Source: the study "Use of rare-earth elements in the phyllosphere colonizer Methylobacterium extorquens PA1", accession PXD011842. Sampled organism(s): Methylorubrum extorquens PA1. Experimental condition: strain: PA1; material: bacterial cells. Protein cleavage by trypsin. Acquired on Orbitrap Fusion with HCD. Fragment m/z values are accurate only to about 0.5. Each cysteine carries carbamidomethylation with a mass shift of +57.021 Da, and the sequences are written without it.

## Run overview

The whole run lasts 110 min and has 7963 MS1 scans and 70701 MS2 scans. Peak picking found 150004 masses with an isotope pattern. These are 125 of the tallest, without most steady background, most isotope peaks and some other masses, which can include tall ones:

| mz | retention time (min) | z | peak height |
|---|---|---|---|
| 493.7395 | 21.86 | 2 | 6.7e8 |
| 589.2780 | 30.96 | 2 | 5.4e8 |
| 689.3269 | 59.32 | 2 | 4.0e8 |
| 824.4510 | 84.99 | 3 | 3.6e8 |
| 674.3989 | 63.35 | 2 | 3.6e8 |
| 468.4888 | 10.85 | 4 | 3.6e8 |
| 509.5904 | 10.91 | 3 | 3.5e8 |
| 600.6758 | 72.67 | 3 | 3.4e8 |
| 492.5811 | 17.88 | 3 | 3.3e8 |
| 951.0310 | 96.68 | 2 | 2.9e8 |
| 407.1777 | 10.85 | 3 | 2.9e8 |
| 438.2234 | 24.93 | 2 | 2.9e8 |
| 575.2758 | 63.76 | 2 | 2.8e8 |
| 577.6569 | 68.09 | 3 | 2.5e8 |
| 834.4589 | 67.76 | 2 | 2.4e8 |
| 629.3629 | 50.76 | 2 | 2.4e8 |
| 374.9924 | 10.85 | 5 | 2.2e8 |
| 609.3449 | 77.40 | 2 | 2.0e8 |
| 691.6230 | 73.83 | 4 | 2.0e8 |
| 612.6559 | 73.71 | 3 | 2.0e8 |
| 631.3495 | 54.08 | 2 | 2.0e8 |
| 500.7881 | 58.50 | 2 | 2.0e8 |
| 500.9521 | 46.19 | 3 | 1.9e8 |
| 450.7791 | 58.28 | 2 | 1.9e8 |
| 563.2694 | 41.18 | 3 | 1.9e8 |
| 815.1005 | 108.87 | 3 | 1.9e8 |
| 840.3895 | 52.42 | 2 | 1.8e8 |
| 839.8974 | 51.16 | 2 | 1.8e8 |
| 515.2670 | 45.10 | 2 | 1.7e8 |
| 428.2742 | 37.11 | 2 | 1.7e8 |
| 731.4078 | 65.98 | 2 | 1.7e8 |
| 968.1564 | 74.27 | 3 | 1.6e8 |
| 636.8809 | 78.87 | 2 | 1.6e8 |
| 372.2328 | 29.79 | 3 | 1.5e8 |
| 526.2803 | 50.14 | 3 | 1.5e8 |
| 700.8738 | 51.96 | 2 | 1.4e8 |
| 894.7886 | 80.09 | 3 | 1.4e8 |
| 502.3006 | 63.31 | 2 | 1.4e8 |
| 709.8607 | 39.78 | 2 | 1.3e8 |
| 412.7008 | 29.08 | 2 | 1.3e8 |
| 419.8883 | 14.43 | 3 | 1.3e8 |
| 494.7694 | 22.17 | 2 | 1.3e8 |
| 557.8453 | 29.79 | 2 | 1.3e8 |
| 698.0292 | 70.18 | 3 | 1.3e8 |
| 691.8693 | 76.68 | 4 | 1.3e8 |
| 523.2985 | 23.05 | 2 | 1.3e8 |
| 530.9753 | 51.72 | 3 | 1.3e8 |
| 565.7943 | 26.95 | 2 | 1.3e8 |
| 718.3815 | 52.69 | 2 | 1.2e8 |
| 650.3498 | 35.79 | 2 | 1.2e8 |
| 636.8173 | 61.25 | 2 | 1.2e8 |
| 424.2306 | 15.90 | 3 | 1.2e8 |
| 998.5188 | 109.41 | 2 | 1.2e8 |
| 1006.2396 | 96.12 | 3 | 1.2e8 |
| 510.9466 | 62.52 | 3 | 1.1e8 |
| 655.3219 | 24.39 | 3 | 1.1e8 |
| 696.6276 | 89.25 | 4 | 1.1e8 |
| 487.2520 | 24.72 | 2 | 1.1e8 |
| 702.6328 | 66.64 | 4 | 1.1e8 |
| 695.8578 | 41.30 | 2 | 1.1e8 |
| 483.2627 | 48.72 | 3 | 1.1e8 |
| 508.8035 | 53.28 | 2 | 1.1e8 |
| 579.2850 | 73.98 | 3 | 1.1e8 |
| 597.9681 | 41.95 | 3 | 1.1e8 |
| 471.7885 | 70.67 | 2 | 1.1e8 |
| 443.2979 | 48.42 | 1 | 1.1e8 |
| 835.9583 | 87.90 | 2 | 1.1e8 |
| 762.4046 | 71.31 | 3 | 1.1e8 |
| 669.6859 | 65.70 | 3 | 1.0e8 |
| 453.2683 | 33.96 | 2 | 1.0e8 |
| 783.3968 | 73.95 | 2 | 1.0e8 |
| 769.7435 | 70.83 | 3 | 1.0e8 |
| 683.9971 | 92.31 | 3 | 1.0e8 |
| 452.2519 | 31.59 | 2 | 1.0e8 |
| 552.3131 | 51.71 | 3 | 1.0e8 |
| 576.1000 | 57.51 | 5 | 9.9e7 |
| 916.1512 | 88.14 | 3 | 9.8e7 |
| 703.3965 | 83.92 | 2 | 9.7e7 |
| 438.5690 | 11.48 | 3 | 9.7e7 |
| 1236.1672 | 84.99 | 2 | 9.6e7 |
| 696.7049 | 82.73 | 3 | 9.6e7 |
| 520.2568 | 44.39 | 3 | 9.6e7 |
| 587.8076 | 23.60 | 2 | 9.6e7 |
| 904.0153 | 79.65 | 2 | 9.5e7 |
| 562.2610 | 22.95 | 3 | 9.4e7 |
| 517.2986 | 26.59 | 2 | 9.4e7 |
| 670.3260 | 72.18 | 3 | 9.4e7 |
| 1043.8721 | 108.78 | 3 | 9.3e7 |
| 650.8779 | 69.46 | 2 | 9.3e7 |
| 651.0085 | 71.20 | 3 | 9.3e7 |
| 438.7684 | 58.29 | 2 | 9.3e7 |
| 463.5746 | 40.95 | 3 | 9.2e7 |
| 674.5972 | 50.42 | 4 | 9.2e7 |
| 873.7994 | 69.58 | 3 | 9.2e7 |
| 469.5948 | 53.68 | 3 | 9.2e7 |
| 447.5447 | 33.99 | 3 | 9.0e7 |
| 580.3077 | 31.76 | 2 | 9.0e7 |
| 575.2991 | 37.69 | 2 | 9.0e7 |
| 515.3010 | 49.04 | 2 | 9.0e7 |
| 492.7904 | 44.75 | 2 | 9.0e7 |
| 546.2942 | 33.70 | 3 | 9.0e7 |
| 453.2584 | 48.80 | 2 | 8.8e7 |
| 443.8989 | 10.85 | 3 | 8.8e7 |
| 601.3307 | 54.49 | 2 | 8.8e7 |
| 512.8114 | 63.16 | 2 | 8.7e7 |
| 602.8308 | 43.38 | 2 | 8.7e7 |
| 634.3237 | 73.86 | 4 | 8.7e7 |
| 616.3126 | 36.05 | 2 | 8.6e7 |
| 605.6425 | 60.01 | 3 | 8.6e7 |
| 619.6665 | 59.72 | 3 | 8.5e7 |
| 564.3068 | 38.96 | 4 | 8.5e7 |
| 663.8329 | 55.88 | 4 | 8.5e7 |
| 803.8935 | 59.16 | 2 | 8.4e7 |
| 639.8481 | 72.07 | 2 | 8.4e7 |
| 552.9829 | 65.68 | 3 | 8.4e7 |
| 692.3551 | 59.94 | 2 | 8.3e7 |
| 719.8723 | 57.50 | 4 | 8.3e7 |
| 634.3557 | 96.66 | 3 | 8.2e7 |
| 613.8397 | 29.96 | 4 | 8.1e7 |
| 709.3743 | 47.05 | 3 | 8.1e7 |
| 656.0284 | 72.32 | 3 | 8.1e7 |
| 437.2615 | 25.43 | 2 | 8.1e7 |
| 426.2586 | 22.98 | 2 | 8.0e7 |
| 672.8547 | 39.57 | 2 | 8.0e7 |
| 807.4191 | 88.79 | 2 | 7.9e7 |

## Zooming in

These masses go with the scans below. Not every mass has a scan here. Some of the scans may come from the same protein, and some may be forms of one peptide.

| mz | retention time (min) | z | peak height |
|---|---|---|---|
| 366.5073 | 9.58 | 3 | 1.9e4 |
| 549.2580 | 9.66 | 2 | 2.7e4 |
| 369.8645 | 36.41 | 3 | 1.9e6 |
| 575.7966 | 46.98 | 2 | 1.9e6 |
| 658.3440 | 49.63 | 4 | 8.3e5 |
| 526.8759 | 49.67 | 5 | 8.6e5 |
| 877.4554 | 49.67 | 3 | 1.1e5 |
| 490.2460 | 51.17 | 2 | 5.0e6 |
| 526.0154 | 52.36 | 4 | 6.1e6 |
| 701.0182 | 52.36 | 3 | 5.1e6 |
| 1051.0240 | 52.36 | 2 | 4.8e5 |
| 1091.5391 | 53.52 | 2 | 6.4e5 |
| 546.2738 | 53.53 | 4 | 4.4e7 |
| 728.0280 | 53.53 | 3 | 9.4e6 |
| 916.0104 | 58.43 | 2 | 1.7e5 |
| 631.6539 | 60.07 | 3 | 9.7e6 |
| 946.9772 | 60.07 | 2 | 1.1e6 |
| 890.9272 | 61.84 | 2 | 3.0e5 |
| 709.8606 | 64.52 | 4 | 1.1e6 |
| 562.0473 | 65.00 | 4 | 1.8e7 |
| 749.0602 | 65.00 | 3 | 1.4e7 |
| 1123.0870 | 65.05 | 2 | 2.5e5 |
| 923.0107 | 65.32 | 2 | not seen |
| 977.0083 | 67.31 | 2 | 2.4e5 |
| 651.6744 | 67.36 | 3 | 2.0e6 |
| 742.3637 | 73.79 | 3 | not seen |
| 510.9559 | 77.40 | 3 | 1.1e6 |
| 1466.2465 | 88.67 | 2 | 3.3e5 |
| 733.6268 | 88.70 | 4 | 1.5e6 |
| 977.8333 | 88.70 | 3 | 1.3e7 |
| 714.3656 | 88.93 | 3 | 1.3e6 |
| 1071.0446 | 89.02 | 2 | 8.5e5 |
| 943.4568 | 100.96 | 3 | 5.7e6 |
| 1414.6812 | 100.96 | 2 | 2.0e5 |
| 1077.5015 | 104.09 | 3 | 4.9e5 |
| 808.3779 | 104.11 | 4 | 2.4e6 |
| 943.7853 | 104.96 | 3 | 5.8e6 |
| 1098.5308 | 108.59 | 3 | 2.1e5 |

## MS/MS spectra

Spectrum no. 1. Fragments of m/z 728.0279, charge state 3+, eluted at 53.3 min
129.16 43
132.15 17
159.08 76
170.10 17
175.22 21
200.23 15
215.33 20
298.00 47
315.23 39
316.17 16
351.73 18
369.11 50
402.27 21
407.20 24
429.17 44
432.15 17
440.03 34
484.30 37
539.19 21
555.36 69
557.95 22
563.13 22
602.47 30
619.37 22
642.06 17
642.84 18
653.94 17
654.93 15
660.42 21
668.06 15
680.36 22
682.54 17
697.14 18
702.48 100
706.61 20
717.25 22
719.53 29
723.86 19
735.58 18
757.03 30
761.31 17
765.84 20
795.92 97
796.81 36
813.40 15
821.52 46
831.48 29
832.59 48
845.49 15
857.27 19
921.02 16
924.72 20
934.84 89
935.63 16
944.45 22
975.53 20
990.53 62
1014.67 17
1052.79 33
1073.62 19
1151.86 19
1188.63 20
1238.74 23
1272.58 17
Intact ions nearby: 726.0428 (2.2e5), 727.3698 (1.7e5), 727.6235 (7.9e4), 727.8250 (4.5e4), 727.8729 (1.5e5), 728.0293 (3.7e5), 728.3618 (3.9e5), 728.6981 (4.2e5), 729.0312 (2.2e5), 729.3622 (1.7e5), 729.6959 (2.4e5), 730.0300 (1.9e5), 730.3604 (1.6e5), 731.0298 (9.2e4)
Rank 1: WQNIKPQVDEIEFADGHR (99%)
Peak labels:
ion	m/z
immonium W	159.08
y1	175.22
b3++	215.33
b2	315.23
y6++	351.73
y3	369.11
b3	429.17
y4	484.30
y5	555.36
y6	702.48
y13++	757.03
y7-H2O	813.40
y7	831.48
y16++	934.84
y8	944.45
y9	1073.62
y10	1188.63
b10	1238.74

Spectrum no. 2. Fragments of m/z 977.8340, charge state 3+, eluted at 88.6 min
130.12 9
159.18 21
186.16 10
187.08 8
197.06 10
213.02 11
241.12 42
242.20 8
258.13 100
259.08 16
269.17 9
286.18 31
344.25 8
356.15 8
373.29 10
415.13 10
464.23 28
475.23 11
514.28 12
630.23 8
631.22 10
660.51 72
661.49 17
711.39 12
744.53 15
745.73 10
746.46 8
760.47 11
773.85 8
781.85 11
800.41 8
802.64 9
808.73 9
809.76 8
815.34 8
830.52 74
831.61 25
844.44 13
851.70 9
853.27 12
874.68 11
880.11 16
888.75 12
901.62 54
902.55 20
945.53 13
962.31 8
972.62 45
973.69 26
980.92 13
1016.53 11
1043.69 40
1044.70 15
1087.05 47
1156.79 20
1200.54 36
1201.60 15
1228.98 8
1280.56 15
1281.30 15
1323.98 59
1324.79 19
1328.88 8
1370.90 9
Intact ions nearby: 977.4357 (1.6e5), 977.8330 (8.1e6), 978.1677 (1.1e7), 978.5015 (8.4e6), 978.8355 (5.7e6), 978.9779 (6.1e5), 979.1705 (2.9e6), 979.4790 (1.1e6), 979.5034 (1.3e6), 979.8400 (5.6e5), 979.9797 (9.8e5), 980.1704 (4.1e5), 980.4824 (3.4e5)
Rank 1: WVSCNIYSTQDHAAAAIAAAGIPVFAVK (99%)
Peak labels:
ion	m/z
y1-NH3	130.12
a2	258.13
b2	286.18
b3-NH3	356.15
b3	373.29
y4	464.23
b5-NH3	630.23
y6	660.51
y6 isotope	661.49
b12++	746.46
b6	760.47
b13++	781.85
y24+++	800.41
y8	830.52
y8 isotope	831.61
b15++	853.27
b16++	888.75
y9	901.62
y9 isotope	902.55
y10	972.62
y10 isotope	973.69
b18++	980.92
y11	1043.69
y11 isotope	1044.70
y22++	1087.05
y12	1156.79
y24++	1200.54
y25++	1280.56
y26++	1323.98

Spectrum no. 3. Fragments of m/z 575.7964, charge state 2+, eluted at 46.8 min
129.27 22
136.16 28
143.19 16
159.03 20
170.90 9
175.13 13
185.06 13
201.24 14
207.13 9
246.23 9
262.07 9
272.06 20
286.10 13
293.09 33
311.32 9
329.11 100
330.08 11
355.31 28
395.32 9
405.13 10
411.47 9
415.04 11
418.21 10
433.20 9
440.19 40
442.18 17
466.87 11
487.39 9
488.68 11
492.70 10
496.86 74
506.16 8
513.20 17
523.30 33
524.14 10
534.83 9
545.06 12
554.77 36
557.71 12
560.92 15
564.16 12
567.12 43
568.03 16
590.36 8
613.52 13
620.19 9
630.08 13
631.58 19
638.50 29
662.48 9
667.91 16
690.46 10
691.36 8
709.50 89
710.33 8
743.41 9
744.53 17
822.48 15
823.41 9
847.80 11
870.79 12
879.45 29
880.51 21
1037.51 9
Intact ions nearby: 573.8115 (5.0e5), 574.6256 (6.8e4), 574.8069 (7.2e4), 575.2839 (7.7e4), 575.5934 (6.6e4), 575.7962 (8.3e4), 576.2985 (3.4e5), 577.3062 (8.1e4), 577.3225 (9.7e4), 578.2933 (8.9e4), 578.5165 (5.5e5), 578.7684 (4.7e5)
Rank 1: [Carbamyl]-DIGLADYGRK (90%)
Peak labels:
ion	m/z
immonium Y	136.16
b1	159.03
b2	272.06
b3	329.11
y6++	355.31
y8++	440.19
b4	442.18
y9++	496.86
b5	513.20
y4	523.30
y4 isotope	524.14
precursor-H2O++	567.12
y6	709.50
y6 isotope	710.33
y7	822.48
y7 isotope	823.41
y8	879.45
y8 isotope	880.51

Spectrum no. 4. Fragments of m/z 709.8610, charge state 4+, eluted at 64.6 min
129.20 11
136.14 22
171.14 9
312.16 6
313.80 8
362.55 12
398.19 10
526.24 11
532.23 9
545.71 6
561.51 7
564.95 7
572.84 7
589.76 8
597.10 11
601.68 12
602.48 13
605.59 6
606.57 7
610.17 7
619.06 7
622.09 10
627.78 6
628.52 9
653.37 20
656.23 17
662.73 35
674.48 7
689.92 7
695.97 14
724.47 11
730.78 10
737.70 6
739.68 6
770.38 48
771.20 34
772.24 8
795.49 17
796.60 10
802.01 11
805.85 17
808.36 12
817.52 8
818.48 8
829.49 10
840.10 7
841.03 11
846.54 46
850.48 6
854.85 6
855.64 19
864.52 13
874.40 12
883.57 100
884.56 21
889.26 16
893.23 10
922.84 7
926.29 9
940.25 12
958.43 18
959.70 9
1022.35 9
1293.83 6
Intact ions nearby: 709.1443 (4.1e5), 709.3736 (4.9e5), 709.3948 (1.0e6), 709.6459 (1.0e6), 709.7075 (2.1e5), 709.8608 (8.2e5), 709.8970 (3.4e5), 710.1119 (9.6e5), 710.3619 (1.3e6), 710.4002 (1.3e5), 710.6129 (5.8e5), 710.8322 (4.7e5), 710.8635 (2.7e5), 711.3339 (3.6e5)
Rank 1: [Carbamyl]-LRPDQAAYIGVSQTGPFKPEHYRY (55%); or something unlisted (45%)
Peak labels:
ion	m/z
a1	129.20
immonium Y	136.14
b7++	398.19
y9++	619.06
b5	653.37
b6	724.47
b7	795.49
b7 isotope	796.60
y13++	805.85
y14++	854.85
y6	864.52
y15++	883.57
y16++	940.25
b8	958.43
y10	1293.83

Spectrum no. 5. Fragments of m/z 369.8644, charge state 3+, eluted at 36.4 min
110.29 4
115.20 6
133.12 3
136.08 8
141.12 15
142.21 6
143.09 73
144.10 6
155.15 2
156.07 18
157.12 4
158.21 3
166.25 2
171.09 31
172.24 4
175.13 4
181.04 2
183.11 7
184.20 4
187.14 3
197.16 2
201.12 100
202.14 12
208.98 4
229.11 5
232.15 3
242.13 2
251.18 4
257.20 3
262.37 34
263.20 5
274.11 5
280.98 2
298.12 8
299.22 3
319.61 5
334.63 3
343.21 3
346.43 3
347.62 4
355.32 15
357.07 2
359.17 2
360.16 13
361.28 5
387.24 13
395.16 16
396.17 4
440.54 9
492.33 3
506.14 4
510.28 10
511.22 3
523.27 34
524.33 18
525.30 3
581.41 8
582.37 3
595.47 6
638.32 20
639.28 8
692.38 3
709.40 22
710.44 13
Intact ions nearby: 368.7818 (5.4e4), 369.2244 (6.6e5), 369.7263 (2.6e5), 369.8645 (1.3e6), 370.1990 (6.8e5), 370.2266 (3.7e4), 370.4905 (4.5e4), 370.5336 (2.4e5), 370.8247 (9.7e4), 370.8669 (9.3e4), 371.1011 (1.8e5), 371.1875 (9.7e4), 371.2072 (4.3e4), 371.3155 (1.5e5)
Compared with scan 3, the neutral mass is about 43.01 Da lighter. Shared peaks include that scan's y4, y6, y6++ and y8++. Moved by the same mass: scan 3's b2 to 229.11.
Rank 1: DIGLADYGRK (98%)
Peak labels:
ion	m/z
immonium Y	136.08
a2	201.12
b2	229.11
y4++	262.37
y6++	355.32
y3	360.16
y3 isotope	361.28
y8++	440.54
y4	523.27
y5	638.32
y5 isotope	639.28
y6	709.40
y6 isotope	710.44

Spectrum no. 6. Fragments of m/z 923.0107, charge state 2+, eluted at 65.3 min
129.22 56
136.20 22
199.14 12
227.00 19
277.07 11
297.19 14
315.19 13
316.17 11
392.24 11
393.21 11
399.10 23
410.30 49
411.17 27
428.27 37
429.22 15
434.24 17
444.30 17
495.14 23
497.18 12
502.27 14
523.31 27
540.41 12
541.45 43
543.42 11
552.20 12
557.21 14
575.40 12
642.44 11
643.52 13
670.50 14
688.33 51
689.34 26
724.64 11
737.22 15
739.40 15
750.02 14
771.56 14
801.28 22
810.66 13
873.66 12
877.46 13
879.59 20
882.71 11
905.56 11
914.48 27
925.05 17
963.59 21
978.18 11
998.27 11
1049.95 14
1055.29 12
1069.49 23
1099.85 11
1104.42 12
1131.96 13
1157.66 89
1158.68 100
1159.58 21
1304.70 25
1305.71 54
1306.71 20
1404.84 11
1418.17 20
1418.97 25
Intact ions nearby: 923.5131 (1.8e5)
Rank 1: EGKLLFPAINVNDSVTK (90%)
Peak labels:
ion	m/z
y1-H2O	129.22
b3-H2O	297.19
b3	315.19
b4-H2O	410.30
b4	428.27
b4 isotope	429.22
y4	434.24
b5-H2O	523.31
b5	541.45
b6-H2O	670.50
b6	688.33
b6 isotope	689.34
y11	1157.66
y12	1304.70

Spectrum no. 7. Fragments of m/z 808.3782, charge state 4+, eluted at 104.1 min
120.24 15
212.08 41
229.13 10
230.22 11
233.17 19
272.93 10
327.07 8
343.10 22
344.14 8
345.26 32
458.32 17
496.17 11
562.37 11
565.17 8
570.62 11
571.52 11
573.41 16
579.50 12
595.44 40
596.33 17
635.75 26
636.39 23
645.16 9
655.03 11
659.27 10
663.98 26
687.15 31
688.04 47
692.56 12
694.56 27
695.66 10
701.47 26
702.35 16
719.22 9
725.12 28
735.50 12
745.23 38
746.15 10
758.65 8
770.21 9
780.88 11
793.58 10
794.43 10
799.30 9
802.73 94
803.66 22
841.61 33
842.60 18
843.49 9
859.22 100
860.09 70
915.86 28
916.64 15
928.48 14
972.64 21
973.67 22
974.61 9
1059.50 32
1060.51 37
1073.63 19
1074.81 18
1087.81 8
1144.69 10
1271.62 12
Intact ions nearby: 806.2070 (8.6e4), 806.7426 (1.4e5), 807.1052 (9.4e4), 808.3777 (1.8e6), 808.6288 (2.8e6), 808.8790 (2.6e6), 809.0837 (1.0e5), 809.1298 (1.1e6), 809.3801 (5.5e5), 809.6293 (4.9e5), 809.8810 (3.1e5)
Rank 1: LFDWHDGGMPNMILDDGGDATMFVHLGLR (98%)
Peak labels:
ion	m/z
immonium F	120.24
a2	233.17
y3	345.26
y4	458.32
b4	562.37
y5	595.44
y5 isotope	596.33
b11++	635.75
y19+++ or b12-H2O++	692.56
y6	694.56
y6 isotope	695.66
b12++	701.47
y14++	745.23
y15-H2O++	793.58
y15++	802.73
y7	841.61
y7 isotope	842.60
y16++	859.22
y17++	915.86
b8	928.48
y8	972.64
b9	1059.50
y9	1073.63
y10	1144.69

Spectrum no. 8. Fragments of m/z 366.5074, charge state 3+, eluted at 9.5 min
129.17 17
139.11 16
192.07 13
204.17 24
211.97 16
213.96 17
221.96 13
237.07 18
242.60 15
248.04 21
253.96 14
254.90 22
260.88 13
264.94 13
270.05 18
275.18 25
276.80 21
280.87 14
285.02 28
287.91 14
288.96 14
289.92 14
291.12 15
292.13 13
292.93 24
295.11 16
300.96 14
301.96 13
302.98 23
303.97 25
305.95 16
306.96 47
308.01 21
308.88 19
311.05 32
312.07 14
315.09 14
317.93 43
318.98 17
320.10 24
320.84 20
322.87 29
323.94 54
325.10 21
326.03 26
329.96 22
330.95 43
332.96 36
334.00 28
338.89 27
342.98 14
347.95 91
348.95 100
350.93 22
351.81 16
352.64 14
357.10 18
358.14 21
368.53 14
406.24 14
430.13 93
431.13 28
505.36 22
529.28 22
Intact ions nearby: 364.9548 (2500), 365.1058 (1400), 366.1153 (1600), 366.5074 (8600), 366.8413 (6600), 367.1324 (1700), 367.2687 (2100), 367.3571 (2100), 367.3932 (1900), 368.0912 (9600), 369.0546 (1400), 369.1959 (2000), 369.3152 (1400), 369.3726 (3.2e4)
Rank 1: RGTDVM[Oxidation]M[Oxidation]AGK (95%)
Peak labels:
ion	m/z
y2	204.17
y3	275.18
b3	315.09
b6++	338.89
b4	430.13
b4 isotope	431.13
b5	529.28

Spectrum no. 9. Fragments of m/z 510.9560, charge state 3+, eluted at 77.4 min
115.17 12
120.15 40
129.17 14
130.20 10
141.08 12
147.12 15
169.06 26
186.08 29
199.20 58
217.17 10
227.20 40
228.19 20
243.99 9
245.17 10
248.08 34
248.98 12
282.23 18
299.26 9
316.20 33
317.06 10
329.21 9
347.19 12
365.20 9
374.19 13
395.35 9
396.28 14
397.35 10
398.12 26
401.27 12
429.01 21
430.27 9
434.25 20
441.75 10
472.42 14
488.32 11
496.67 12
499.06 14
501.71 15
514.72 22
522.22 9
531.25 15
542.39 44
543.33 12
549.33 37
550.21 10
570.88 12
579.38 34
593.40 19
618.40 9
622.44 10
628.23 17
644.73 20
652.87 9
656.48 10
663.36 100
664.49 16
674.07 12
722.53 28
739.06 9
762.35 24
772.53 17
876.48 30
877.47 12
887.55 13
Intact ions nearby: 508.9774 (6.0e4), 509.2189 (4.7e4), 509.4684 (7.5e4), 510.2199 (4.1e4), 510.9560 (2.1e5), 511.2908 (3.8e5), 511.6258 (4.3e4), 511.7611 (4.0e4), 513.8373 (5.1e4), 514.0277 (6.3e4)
Against scan 6, the neutral mass is about 314.16 Da lighter. Recurring here: scan 6's y4. Shifted by that mass: scan 6's b5 to 227.20 (b2 here), b6 to 374.19 (b3 here).
Rank 1: LLFPAINVNDSVTK (99%)
Peak labels:
ion	m/z
immonium F	120.15
y1-H2O	129.17
y1	147.12
a2	199.20
b2	227.20
y2	248.08
y3-H2O	329.21
y3	347.19
b3	374.19
y4	434.25
b5	542.39
b5 isotope	543.33
y5	549.33
y5 isotope	550.21
y11++	579.38
y12++	652.87
y6	663.36
y6 isotope	664.49
y7	762.35
y8	876.48
y8 isotope	877.47

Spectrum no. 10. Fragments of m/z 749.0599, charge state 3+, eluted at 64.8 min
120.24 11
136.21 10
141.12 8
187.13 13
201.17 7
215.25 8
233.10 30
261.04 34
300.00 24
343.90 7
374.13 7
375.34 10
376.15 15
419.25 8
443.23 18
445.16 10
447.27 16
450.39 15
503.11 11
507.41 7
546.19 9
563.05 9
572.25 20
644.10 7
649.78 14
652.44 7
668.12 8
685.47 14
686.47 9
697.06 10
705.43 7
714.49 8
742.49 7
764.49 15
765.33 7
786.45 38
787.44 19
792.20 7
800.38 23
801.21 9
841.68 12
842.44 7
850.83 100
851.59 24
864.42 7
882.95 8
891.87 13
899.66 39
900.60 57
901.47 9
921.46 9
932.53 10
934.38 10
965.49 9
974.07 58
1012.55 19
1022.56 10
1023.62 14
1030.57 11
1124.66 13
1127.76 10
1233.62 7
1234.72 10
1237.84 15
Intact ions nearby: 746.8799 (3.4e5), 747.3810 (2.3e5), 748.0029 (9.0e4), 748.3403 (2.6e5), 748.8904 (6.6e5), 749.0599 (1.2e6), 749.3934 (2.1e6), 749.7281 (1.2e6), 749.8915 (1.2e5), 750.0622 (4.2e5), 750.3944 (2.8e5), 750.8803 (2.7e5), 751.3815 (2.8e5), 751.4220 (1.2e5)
Rank 1: ADIFVTATGNKDIITIEHMR (99%)
Peak labels:
ion	m/z
immonium F	120.24
b2	187.13
y3	443.23
b4	447.27
y7++	450.39
b5	546.19
y4	572.25
y5 or y11++	685.47
y13++	764.49
y6	786.45
y6 isotope	787.44
y14++	800.38
y15-H2O++	841.68
y15++	850.83
y7	899.66
y8	1012.55
y9	1127.76
b12	1233.62

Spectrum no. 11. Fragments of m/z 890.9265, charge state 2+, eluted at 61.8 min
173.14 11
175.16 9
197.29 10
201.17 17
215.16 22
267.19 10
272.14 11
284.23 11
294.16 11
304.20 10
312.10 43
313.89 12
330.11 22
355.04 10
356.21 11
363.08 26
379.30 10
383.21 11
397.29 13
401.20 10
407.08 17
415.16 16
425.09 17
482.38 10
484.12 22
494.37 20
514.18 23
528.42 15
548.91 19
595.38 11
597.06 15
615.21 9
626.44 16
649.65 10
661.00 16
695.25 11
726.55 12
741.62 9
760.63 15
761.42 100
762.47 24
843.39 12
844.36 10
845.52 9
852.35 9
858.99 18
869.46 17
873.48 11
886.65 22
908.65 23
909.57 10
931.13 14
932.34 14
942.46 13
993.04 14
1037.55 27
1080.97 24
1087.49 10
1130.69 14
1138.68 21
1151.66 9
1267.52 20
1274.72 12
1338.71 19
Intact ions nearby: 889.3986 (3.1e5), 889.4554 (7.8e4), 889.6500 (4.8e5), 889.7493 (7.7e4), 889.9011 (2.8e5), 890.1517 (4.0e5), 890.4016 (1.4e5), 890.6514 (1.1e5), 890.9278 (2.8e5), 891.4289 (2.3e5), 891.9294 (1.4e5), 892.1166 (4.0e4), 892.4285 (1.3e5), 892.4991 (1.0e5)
Rank 1: EISIAETEM[Oxidation]PGLMSTR (99%)
Peak labels:
ion	m/z
y1	175.16
a2	215.16
b3-H2O	312.10
b3	330.11
y3	363.08
a4	415.16
y4	494.37
b5	514.18
b7-H2O or y13++	726.55
y7	761.42
y7 isotope	762.47
b8	873.48
y8	908.65
y8 isotope	909.57
y9	1037.55
y10	1138.68
y11	1267.52
y12	1338.71

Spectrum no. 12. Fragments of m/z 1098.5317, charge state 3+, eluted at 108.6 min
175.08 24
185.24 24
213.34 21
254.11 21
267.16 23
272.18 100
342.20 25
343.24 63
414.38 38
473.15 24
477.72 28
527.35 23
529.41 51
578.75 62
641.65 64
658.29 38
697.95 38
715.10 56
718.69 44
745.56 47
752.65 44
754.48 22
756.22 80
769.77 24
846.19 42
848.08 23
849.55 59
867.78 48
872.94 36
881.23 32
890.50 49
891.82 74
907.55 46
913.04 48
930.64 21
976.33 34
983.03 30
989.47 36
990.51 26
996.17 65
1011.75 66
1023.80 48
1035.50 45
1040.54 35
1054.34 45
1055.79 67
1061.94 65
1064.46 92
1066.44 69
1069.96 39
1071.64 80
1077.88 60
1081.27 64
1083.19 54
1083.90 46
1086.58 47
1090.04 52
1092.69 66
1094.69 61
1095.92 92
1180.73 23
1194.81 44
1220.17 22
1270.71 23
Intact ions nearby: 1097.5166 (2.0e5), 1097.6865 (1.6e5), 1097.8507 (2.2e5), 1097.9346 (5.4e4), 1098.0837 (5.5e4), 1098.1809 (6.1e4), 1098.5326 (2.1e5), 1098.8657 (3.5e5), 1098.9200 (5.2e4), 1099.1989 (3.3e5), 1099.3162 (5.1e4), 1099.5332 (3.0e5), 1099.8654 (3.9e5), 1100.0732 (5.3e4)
Rank 1: VLVSEIDPICALQAAM[Oxidation]EGYEVVTMEDAAPR (90%)
Peak labels:
ion	m/z
y1	175.08
a2	185.24
b2	213.34
y2-H2O	254.11
y2	272.18
y3	343.24
y4	414.38
y5	529.41
y6	658.29
y8	890.50
y9	989.47
y9 isotope	990.51
precursor-H2O+++	1092.69

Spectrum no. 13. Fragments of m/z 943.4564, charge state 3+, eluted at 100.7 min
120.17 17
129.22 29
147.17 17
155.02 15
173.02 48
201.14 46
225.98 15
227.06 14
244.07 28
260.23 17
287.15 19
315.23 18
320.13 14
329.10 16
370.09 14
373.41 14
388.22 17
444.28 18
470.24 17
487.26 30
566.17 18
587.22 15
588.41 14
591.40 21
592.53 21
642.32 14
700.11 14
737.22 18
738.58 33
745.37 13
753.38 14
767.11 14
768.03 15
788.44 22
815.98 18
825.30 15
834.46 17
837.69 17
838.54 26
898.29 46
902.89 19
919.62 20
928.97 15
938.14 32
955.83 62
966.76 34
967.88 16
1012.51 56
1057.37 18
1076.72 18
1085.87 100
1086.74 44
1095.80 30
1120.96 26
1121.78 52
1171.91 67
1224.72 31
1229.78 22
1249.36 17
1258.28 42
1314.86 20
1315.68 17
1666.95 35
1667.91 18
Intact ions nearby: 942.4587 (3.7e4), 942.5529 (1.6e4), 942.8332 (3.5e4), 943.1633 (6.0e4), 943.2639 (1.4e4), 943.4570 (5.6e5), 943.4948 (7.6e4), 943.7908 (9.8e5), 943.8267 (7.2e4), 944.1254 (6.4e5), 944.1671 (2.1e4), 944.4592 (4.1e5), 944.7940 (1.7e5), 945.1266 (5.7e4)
Rank 1: AENGDTAFLDKPESEEEEVFFALLK (99%)
Peak labels:
ion	m/z
immonium F	120.17
y1-H2O	129.22
y1	147.17
b2	201.14
y2	260.23
a3	287.15
b3	315.23
y6++	370.09
y3	373.41
y4	444.28
b5-NH3	470.24
b5	487.26
y5	591.40
b7-NH3	642.32
y6	738.58
b8-H2O	788.44
y7	837.69
y15++	898.29
b9	919.62
y16++	955.83
y8	966.76
y8 isotope	967.88
y17++	1012.51
y18-H2O++	1076.72
y18++	1085.87
y9	1095.80
y19++	1120.96
y20++	1171.91
y10	1224.72
y23++	1314.86
y14	1666.95
y14 isotope	1667.91

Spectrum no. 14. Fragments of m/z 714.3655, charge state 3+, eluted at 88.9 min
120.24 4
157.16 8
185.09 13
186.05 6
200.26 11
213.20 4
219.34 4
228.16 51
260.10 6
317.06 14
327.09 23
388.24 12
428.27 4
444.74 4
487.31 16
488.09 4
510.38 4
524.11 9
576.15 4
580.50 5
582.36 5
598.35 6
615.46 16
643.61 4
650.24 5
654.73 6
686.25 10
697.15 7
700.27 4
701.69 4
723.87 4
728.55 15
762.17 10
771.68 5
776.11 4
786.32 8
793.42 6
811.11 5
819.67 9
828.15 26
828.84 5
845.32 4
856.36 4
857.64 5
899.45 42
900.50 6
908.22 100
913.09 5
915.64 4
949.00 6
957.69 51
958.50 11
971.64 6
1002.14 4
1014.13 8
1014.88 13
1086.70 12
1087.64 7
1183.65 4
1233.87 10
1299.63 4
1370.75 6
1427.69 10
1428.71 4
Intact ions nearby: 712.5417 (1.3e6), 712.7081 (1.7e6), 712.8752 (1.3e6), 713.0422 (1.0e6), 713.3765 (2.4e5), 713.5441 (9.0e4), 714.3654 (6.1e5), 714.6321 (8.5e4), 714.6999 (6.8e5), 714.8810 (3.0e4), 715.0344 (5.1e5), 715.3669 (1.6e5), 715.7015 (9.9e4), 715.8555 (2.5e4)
Rank 1: [Carbamyl]-AIVCNIGHFDNEIQVAGLK (90%)
Peak labels:
ion	m/z
immonium F	120.24
a2	200.26
b2	228.16
y2	260.10
y3	317.06
b3	327.09
y4	388.24
y5 or b4	487.31
y6-NH3	598.35
y6	615.46
y12++ or a6	686.25
y7	728.55
y14-H2O++	762.17
y15++ or b14++	828.15
y8	857.64
y16++	908.22
b16++	913.09
y17++	957.69
y9	971.64
y18++	1014.13
y10	1086.70
y10 isotope	1087.64
y11	1233.87
y12	1370.75
y13	1427.69
y13 isotope	1428.71

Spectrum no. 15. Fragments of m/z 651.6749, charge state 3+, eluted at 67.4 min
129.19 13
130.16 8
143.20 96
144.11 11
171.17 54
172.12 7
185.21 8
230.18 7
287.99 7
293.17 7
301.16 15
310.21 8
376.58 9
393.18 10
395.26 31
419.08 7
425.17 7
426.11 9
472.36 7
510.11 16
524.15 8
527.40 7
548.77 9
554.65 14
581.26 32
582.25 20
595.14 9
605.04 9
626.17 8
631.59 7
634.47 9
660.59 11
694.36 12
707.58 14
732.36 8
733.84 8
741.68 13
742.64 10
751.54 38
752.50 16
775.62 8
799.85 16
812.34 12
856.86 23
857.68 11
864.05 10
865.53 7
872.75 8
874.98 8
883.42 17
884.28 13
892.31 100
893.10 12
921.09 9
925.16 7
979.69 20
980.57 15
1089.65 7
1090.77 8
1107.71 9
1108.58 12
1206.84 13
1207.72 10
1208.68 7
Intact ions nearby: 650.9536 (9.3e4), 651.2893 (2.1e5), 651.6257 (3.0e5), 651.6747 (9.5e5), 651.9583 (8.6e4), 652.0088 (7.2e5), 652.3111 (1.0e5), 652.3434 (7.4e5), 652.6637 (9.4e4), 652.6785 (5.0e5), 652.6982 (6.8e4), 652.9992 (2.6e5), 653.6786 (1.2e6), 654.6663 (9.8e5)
Rank 1: AVANDYIVKDIGLADYGR (99%)
Peak labels:
ion	m/z
a2	143.20
b2	171.17
y7++	376.58
y3	395.26
y4	510.11
y10++	554.65
y5	581.26
y16+++ or y11-H2O++	595.14
b6	634.47
y12++	660.59
y6	694.36
y7	751.54
y7 isotope	752.50
y14++	799.85
y15++	856.86
y16++	892.31
y9	979.69
y9 isotope	980.57
b10	1089.65
y10	1107.71
y11	1206.84
y11 isotope	1207.72

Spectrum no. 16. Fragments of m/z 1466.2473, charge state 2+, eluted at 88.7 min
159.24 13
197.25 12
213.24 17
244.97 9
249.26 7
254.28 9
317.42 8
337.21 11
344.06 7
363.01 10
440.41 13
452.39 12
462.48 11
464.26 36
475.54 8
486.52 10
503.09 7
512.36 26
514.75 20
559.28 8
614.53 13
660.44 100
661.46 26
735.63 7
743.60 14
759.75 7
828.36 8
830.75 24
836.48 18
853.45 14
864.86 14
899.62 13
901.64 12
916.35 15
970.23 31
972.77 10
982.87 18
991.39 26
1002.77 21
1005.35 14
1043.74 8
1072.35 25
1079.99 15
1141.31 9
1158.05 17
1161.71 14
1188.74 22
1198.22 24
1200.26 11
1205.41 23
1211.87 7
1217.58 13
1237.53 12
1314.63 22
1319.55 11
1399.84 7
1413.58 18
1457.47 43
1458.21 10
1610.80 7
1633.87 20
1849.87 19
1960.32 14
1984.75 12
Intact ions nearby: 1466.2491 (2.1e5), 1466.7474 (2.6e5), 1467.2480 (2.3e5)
The same neutral mass as scan 2, at another charge and at about the same time. Shared peaks include scan 2's y4, y6, y8, y9, y10, y11 and y24++.
Rank 1: WVSCNIYSTQDHAAAAIAAAGIPVFAVK (90%)
Peak labels:
ion	m/z
y3	317.42
y4	464.26
y6	660.44
y6 isotope	661.46
y8	830.75
y9	901.64
y10	972.77
y21++	1005.35
y11	1043.74
y24++	1200.26
a10	1211.87
precursor-H2O++	1457.47
b14	1633.87

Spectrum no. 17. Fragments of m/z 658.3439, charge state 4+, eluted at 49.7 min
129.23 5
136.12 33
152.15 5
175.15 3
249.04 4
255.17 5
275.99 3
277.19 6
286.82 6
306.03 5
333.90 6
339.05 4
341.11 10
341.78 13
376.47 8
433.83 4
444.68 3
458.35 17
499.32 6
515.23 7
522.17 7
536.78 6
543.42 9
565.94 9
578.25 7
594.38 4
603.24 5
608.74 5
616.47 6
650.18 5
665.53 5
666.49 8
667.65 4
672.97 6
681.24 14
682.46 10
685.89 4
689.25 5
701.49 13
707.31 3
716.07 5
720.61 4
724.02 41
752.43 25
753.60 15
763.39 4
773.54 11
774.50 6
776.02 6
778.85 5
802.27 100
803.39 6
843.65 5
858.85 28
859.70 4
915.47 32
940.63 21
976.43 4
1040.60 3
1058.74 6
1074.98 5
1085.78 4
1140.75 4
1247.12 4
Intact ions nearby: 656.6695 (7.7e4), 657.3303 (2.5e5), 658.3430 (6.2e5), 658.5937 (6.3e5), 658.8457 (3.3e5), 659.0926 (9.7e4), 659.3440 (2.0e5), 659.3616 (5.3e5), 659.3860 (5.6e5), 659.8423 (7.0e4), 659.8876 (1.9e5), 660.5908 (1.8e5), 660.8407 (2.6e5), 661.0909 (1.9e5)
Rank 1: LRPDQAAYIGVSQTGPFKPEHYR (99%)
Peak labels:
ion	m/z
immonium Y	136.12
y1	175.15
b6++	341.11
b8++ or y3-NH3	458.35
b10++	543.42
y9++	565.94
y10++	616.47
b6	681.24
y5	701.49
y12++	724.02
b7	752.43
b7 isotope	753.60
y13++	773.54
y14++	802.27
y15++	858.85
b8	915.47
y7	976.43
y19++	1074.98
b10	1085.78

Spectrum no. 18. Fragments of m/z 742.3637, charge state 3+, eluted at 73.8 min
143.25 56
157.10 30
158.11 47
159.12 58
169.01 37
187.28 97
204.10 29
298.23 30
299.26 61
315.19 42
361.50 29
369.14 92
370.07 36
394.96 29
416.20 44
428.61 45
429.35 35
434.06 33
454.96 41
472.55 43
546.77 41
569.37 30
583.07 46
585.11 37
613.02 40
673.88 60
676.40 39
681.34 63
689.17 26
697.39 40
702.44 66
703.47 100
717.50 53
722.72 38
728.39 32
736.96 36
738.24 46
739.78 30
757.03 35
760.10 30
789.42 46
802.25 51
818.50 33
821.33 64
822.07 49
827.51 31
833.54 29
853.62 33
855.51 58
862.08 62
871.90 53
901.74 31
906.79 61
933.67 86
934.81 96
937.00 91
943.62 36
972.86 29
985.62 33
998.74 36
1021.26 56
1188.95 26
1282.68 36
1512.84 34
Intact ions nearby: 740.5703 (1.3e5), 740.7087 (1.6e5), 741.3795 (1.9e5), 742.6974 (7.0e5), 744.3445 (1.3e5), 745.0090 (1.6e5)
Rank 1: [Carbamyl]-WQNIKPQVDEIEFADGHR (35%); or WQNIK[Carbamyl]PQVDEIEFADGHR (15%); or something unlisted (50%)
Same sequence; the site is what is uncertain.
Peak labels for the leading candidate:
ion	m/z
immonium W	159.12
y3	369.14
b11-H2O++	689.17
y6	702.44
y13++	757.03
y14++	821.33
b14++	871.90
y16++	934.81
y17++	998.74
y13	1512.84

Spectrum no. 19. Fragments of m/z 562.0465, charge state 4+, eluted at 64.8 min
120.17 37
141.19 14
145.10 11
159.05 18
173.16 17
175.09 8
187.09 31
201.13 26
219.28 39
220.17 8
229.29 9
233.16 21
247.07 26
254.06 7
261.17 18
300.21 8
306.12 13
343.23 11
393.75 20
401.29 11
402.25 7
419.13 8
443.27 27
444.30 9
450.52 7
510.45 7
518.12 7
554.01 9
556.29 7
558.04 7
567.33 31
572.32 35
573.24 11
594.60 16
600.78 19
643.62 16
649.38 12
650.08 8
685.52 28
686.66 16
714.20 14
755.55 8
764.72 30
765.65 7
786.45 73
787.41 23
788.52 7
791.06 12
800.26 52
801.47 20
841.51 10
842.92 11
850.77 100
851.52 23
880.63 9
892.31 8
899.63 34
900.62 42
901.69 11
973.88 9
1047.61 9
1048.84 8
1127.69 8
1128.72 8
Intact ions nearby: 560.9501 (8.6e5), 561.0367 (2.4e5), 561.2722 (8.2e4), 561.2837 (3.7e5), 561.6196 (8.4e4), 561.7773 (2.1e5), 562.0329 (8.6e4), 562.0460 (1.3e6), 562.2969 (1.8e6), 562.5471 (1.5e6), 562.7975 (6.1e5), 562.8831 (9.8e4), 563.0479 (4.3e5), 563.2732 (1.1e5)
Same neutral mass as scan 10, at another charge and at about the same time. The peaks in common include scan 10's y4, y6, y7, y7++, y9, y13++, y14++ and y15++.
Rank 1: ADIFVTATGNKDIITIEHMR (99%)
Peak labels:
ion	m/z
immonium F	120.17
a2	159.05
y1	175.09
b2	187.09
b3	300.21
y2	306.12
y5++	343.23
y6++	393.75
y3	443.27
y3 isotope	444.30
y7++	450.52
y15+++	567.33
y4	572.32
y4 isotope	573.24
y11++ or y5	685.52
y12++	714.20
y13-H2O++	755.55
y13++	764.72
y6	786.45
y6 isotope	787.41
y14-H2O++	791.06
y14++	800.26
y15-H2O++	841.51
y15++	850.77
y7	899.63
y17++	973.88
y9	1127.69

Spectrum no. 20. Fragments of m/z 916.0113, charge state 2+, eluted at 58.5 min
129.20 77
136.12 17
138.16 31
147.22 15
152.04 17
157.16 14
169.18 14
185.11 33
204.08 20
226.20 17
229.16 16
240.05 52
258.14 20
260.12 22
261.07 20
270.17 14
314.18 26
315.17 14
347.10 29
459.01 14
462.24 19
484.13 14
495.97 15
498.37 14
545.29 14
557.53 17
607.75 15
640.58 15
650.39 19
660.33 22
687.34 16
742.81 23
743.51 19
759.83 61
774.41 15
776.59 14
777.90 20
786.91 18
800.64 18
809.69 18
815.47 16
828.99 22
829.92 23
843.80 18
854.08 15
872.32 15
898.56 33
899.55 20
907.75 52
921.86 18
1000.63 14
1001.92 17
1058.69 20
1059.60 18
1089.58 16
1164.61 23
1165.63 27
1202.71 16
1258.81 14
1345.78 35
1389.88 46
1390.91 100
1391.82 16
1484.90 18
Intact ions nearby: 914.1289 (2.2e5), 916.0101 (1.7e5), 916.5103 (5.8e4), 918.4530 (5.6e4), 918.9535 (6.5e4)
Rank 1: LAEKPKGWFAGLADSIK (99%)
Peak labels:
ion	m/z
y1-H2O	129.20
y1	147.22
a2	157.16
b2	185.11
y2	260.12
b3	314.18
y3	347.10
y4	462.24
b6-NH3	650.39
y14++	759.83
y8	774.41
y10-H2O	1089.58
y11	1164.61
y13	1389.88
b14	1484.90

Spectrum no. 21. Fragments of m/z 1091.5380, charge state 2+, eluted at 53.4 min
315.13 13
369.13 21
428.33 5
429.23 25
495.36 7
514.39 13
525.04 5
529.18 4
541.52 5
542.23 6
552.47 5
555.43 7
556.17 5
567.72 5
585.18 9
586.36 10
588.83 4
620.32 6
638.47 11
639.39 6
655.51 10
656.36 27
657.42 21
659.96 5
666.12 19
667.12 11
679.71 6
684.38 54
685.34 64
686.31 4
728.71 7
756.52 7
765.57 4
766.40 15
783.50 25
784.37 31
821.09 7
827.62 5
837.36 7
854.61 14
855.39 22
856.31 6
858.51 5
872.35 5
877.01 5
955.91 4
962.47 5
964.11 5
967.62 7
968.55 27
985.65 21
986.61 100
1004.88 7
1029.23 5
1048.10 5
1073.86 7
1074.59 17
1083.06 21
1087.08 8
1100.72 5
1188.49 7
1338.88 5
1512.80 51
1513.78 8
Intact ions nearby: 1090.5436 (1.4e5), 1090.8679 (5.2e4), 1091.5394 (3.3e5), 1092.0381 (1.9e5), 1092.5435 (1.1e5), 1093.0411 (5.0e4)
Same neutral mass as scan 1, at another charge and at about the same time. The peaks in common include that scan's b2, b3, y3 and y10.
Rank 1: WQNIKPQVDEIEFADGHR (99%)
Peak labels:
ion	m/z
b2	315.13
y3	369.13
b3	429.23
a4	514.39
b4	542.23
y6-H2O	684.38
y6-NH3	685.34
y6-NH3 isotope	686.31
y14++	821.09
y10	1188.49
y13	1512.80
y13 isotope	1513.78

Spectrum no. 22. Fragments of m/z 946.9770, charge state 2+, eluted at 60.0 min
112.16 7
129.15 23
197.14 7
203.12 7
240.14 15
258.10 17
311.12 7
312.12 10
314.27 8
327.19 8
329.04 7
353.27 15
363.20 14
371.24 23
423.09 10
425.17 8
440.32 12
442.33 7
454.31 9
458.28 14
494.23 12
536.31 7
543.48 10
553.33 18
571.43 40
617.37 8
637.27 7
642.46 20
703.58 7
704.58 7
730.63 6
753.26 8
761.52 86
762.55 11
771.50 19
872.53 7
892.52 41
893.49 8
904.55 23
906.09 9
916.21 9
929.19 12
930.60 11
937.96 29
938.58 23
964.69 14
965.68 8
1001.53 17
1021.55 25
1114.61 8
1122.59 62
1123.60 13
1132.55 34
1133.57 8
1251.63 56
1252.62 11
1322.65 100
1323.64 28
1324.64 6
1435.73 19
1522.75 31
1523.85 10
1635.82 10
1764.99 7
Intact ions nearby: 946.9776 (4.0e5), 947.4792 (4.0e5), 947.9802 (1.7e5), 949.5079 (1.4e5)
Against scan 11, this peptide measures about 112.10 Da heavier. Recurring here: scan 11's y3, y4 and y7.
Rank 1: KEISIAETEMPGLMSTR (99%)
Peak labels:
ion	m/z
b2-H2O	240.14
b2	258.10
b3-H2O	353.27
y3	363.20
b3	371.24
b4-H2O	440.32
b4	458.28
y4	494.23
a5	543.48
b5-H2O	553.33
b5	571.43
y11-H2O++	617.37
b6	642.46
y7	761.52
y7 isotope	762.55
b7	771.50
b8	872.53
y8	892.52
y8 isotope	893.49
precursor-H2O++	937.96
b9	1001.53
y9	1021.55
b10-H2O	1114.61
y10	1122.59
y10 isotope	1123.60
b10	1132.55
b10 isotope	1133.57
y11	1251.63
y11 isotope	1252.62
y12	1322.65
y12 isotope	1323.64
y13	1435.73
y14	1522.75
y14 isotope	1523.85
y15	1635.82
y16	1764.99

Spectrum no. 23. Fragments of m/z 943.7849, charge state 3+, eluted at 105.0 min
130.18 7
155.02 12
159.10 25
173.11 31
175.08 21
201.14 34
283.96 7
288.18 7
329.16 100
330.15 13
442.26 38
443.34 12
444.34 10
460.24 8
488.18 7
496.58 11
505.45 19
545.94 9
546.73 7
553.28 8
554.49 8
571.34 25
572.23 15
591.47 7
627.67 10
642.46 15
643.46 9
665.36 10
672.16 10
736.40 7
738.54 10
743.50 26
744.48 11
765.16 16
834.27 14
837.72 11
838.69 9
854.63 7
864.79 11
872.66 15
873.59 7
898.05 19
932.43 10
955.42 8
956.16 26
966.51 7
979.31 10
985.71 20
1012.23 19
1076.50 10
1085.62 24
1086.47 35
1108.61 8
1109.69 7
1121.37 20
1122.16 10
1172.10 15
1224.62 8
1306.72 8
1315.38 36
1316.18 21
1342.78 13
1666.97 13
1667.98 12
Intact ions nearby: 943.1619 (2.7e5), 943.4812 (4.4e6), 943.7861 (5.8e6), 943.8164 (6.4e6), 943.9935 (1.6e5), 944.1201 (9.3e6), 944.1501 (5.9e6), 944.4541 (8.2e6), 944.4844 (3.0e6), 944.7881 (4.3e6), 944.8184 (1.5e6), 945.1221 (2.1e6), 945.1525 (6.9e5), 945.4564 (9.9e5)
Relative to scan 13, the neutral mass is about 0.99 Da heavier. Shared peaks include that scan's y8, y10, y14, y15++, y16++, y17++, y18++ and y19++.
Rank 1: AEN[Deamidated]GDTAFLDKPESEEEEVFFALLK (95%)
Peak labels:
ion	m/z
y1-NH3	130.18
a2	173.11
b2	201.14
a3	288.18
a5	460.24
b5	488.18
b6-H2O	571.34
y5	591.47
y6	738.54
y14++	834.27
y7	837.72
y15++	898.05
b17++	932.43
y16++	955.42
y8	966.51
y17++	1012.23
y18++	1085.62
y19++	1121.37
y10	1224.62
y23++	1315.38
y14	1666.97
y14 isotope	1667.98

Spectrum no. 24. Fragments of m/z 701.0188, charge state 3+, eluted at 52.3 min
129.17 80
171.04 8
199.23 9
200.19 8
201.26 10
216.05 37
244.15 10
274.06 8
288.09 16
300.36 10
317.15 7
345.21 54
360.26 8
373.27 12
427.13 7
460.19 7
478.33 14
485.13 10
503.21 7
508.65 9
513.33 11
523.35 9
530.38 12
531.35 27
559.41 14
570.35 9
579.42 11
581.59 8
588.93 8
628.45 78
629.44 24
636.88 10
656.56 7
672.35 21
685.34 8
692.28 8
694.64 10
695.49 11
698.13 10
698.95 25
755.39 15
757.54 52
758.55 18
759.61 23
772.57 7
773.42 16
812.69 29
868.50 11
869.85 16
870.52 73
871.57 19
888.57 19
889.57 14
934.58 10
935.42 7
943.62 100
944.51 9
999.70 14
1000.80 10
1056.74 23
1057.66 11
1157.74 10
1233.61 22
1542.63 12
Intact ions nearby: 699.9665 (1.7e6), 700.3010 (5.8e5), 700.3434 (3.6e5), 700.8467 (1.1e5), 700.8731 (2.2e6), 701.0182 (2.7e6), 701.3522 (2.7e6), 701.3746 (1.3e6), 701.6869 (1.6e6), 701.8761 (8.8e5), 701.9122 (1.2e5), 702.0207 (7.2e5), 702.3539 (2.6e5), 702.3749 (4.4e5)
Rank 1: SKFDNLYGCKESLVDGIR (99%)
Peak labels:
ion	m/z
b2-NH3	199.23
b2	216.05
y2	288.09
y3	345.21
b4	478.33
y9++	508.65
y5	559.41
y10++	588.93
y6	672.35
y12++	698.95
y13++	755.39
y7	759.61
y14++ or b14-H2O++	812.69
b7	868.50
y15++ or b15-H2O++	869.85
y8	888.57
y16-H2O++	934.58
y16++	943.62
y11	1233.61
b13	1542.63

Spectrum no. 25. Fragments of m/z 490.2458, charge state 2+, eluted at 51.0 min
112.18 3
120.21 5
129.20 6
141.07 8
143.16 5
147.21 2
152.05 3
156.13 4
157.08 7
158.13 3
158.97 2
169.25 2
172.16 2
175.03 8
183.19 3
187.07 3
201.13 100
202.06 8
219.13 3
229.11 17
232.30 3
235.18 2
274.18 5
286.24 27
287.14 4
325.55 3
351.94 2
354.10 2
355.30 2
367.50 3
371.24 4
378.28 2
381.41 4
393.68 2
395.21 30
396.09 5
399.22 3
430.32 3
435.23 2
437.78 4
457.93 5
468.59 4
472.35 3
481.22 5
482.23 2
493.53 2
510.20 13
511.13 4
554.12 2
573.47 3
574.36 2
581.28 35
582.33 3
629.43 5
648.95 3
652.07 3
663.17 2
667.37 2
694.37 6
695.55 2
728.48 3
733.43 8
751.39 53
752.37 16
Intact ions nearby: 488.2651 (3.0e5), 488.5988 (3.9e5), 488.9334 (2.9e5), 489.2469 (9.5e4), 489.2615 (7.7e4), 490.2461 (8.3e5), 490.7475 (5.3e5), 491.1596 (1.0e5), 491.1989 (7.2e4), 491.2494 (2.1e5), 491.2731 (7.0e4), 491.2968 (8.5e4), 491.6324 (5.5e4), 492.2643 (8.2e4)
Relative to scan 5, the neutral mass is about 128.09 Da lighter. The peaks in common include that scan's b2. Moved by the same mass: scan 5's y4 to 395.21 (y3 here), y5 to 510.20 (y4 here), y6 to 581.28 (y5 here).
Rank 1: DIGLADYGR (99%)
Peak labels:
ion	m/z
y1-H2O	157.08
y1	175.03
a2	201.13
b2	229.11
b3	286.24
y3	395.21
y3 isotope	396.09
b4	399.22
y4	510.20
y4 isotope	511.13
y5	581.28
y5 isotope	582.33
y6	694.37
y6 isotope	695.55
y7-H2O	733.43
y7	751.39
y7 isotope	752.37

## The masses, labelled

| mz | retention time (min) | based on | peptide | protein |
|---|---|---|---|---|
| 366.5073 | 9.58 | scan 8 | RGTDVM[Oxidation]M[Oxidation]AGK | ahcY |
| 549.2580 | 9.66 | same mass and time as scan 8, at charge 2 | RGTDVM[Oxidation]M[Oxidation]AGK | ahcY |
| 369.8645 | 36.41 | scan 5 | DIGLADYGRK | ahcY |
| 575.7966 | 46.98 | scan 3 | [Carbamyl]-DIGLADYGRK | ahcY |
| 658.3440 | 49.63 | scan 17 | LRPDQAAYIGVSQTGPFKPEHYR | ahcY |
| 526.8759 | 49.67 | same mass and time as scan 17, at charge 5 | LRPDQAAYIGVSQTGPFKPEHYR | ahcY |
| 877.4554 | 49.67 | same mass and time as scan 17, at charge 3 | LRPDQAAYIGVSQTGPFKPEHYR | ahcY |
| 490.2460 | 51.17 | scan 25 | DIGLADYGR | ahcY |
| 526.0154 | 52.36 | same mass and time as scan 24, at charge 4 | SKFDNLYGCKESLVDGIR | ahcY |
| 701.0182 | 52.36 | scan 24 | SKFDNLYGCKESLVDGIR | ahcY |
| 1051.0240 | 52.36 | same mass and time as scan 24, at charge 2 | SKFDNLYGCKESLVDGIR | ahcY |
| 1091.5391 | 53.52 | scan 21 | WQNIKPQVDEIEFADGHR | ahcY |
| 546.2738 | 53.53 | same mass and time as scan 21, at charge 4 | WQNIKPQVDEIEFADGHR | ahcY |
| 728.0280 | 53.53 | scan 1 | WQNIKPQVDEIEFADGHR | ahcY |
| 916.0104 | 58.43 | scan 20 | LAEKPKGWFAGLADSIK | ahcY |
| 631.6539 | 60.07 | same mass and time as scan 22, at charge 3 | KEISIAETEMPGLMSTR | ahcY |
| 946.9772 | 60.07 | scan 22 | KEISIAETEMPGLMSTR | ahcY |
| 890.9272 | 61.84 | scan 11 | EISIAETEM[Oxidation]PGLMSTR | ahcY |
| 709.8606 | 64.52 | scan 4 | [Carbamyl]-LRPDQAAYIGVSQTGPFKPEHYRY (uncertain) | ahcY, if the peptide is right |
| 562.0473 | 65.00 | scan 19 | ADIFVTATGNKDIITIEHMR | ahcY |
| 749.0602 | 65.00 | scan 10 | ADIFVTATGNKDIITIEHMR | ahcY |
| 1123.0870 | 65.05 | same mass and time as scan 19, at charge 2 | ADIFVTATGNKDIITIEHMR | ahcY |
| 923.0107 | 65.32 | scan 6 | EGKLLFPAINVNDSVTK | ahcY |
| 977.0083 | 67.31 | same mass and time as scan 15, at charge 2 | AVANDYIVKDIGLADYGR | ahcY |
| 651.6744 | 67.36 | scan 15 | AVANDYIVKDIGLADYGR | ahcY |
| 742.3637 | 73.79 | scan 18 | [Carbamyl]-WQNIKPQVDEIEFADGHR (only a guess) | ahcY, if the peptide is right |
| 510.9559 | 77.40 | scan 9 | LLFPAINVNDSVTK | ahcY |
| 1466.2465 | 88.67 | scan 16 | WVSCNIYSTQDHAAAAIAAAGIPVFAVK | ahcY |
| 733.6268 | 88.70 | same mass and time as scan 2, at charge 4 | WVSCNIYSTQDHAAAAIAAAGIPVFAVK | ahcY |
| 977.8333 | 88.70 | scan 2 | WVSCNIYSTQDHAAAAIAAAGIPVFAVK | ahcY |
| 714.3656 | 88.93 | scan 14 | [Carbamyl]-AIVCNIGHFDNEIQVAGLK | ahcY |
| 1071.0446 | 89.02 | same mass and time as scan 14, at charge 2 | [Carbamyl]-AIVCNIGHFDNEIQVAGLK | ahcY |
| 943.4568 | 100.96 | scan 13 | AENGDTAFLDKPESEEEEVFFALLK | ahcY |
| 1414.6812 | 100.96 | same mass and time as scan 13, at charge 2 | AENGDTAFLDKPESEEEEVFFALLK | ahcY |
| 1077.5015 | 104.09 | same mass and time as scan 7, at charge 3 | LFDWHDGGMPNMILDDGGDATMFVHLGLR | ahcY |
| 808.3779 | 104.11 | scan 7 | LFDWHDGGMPNMILDDGGDATMFVHLGLR | ahcY |
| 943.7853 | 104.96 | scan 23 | AEN[Deamidated]GDTAFLDKPESEEEEVFFALLK | ahcY |
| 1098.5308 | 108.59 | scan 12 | VLVSEIDPICALQAAM[Oxidation]EGYEVVTMEDAAPR | ahcY |

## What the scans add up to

- Scans 1, 2, 3, 5, 6, 7, 8, 9, 10, 11, 12, 13, 14, 15, 16, 17, 19, 20, 21, 22, 23, 24 and 25: 18 peptides of Adenosylhomocysteinase (ahcY, A9VYP7, Methylorubrum extorquens). These scans cover residues 2-36, 76-103, 117-170, 173-189, 208-252, 277-326, 332-350, 354-371 and 445-467 of its 468 residues. Scans 4 and 18 may belong here too.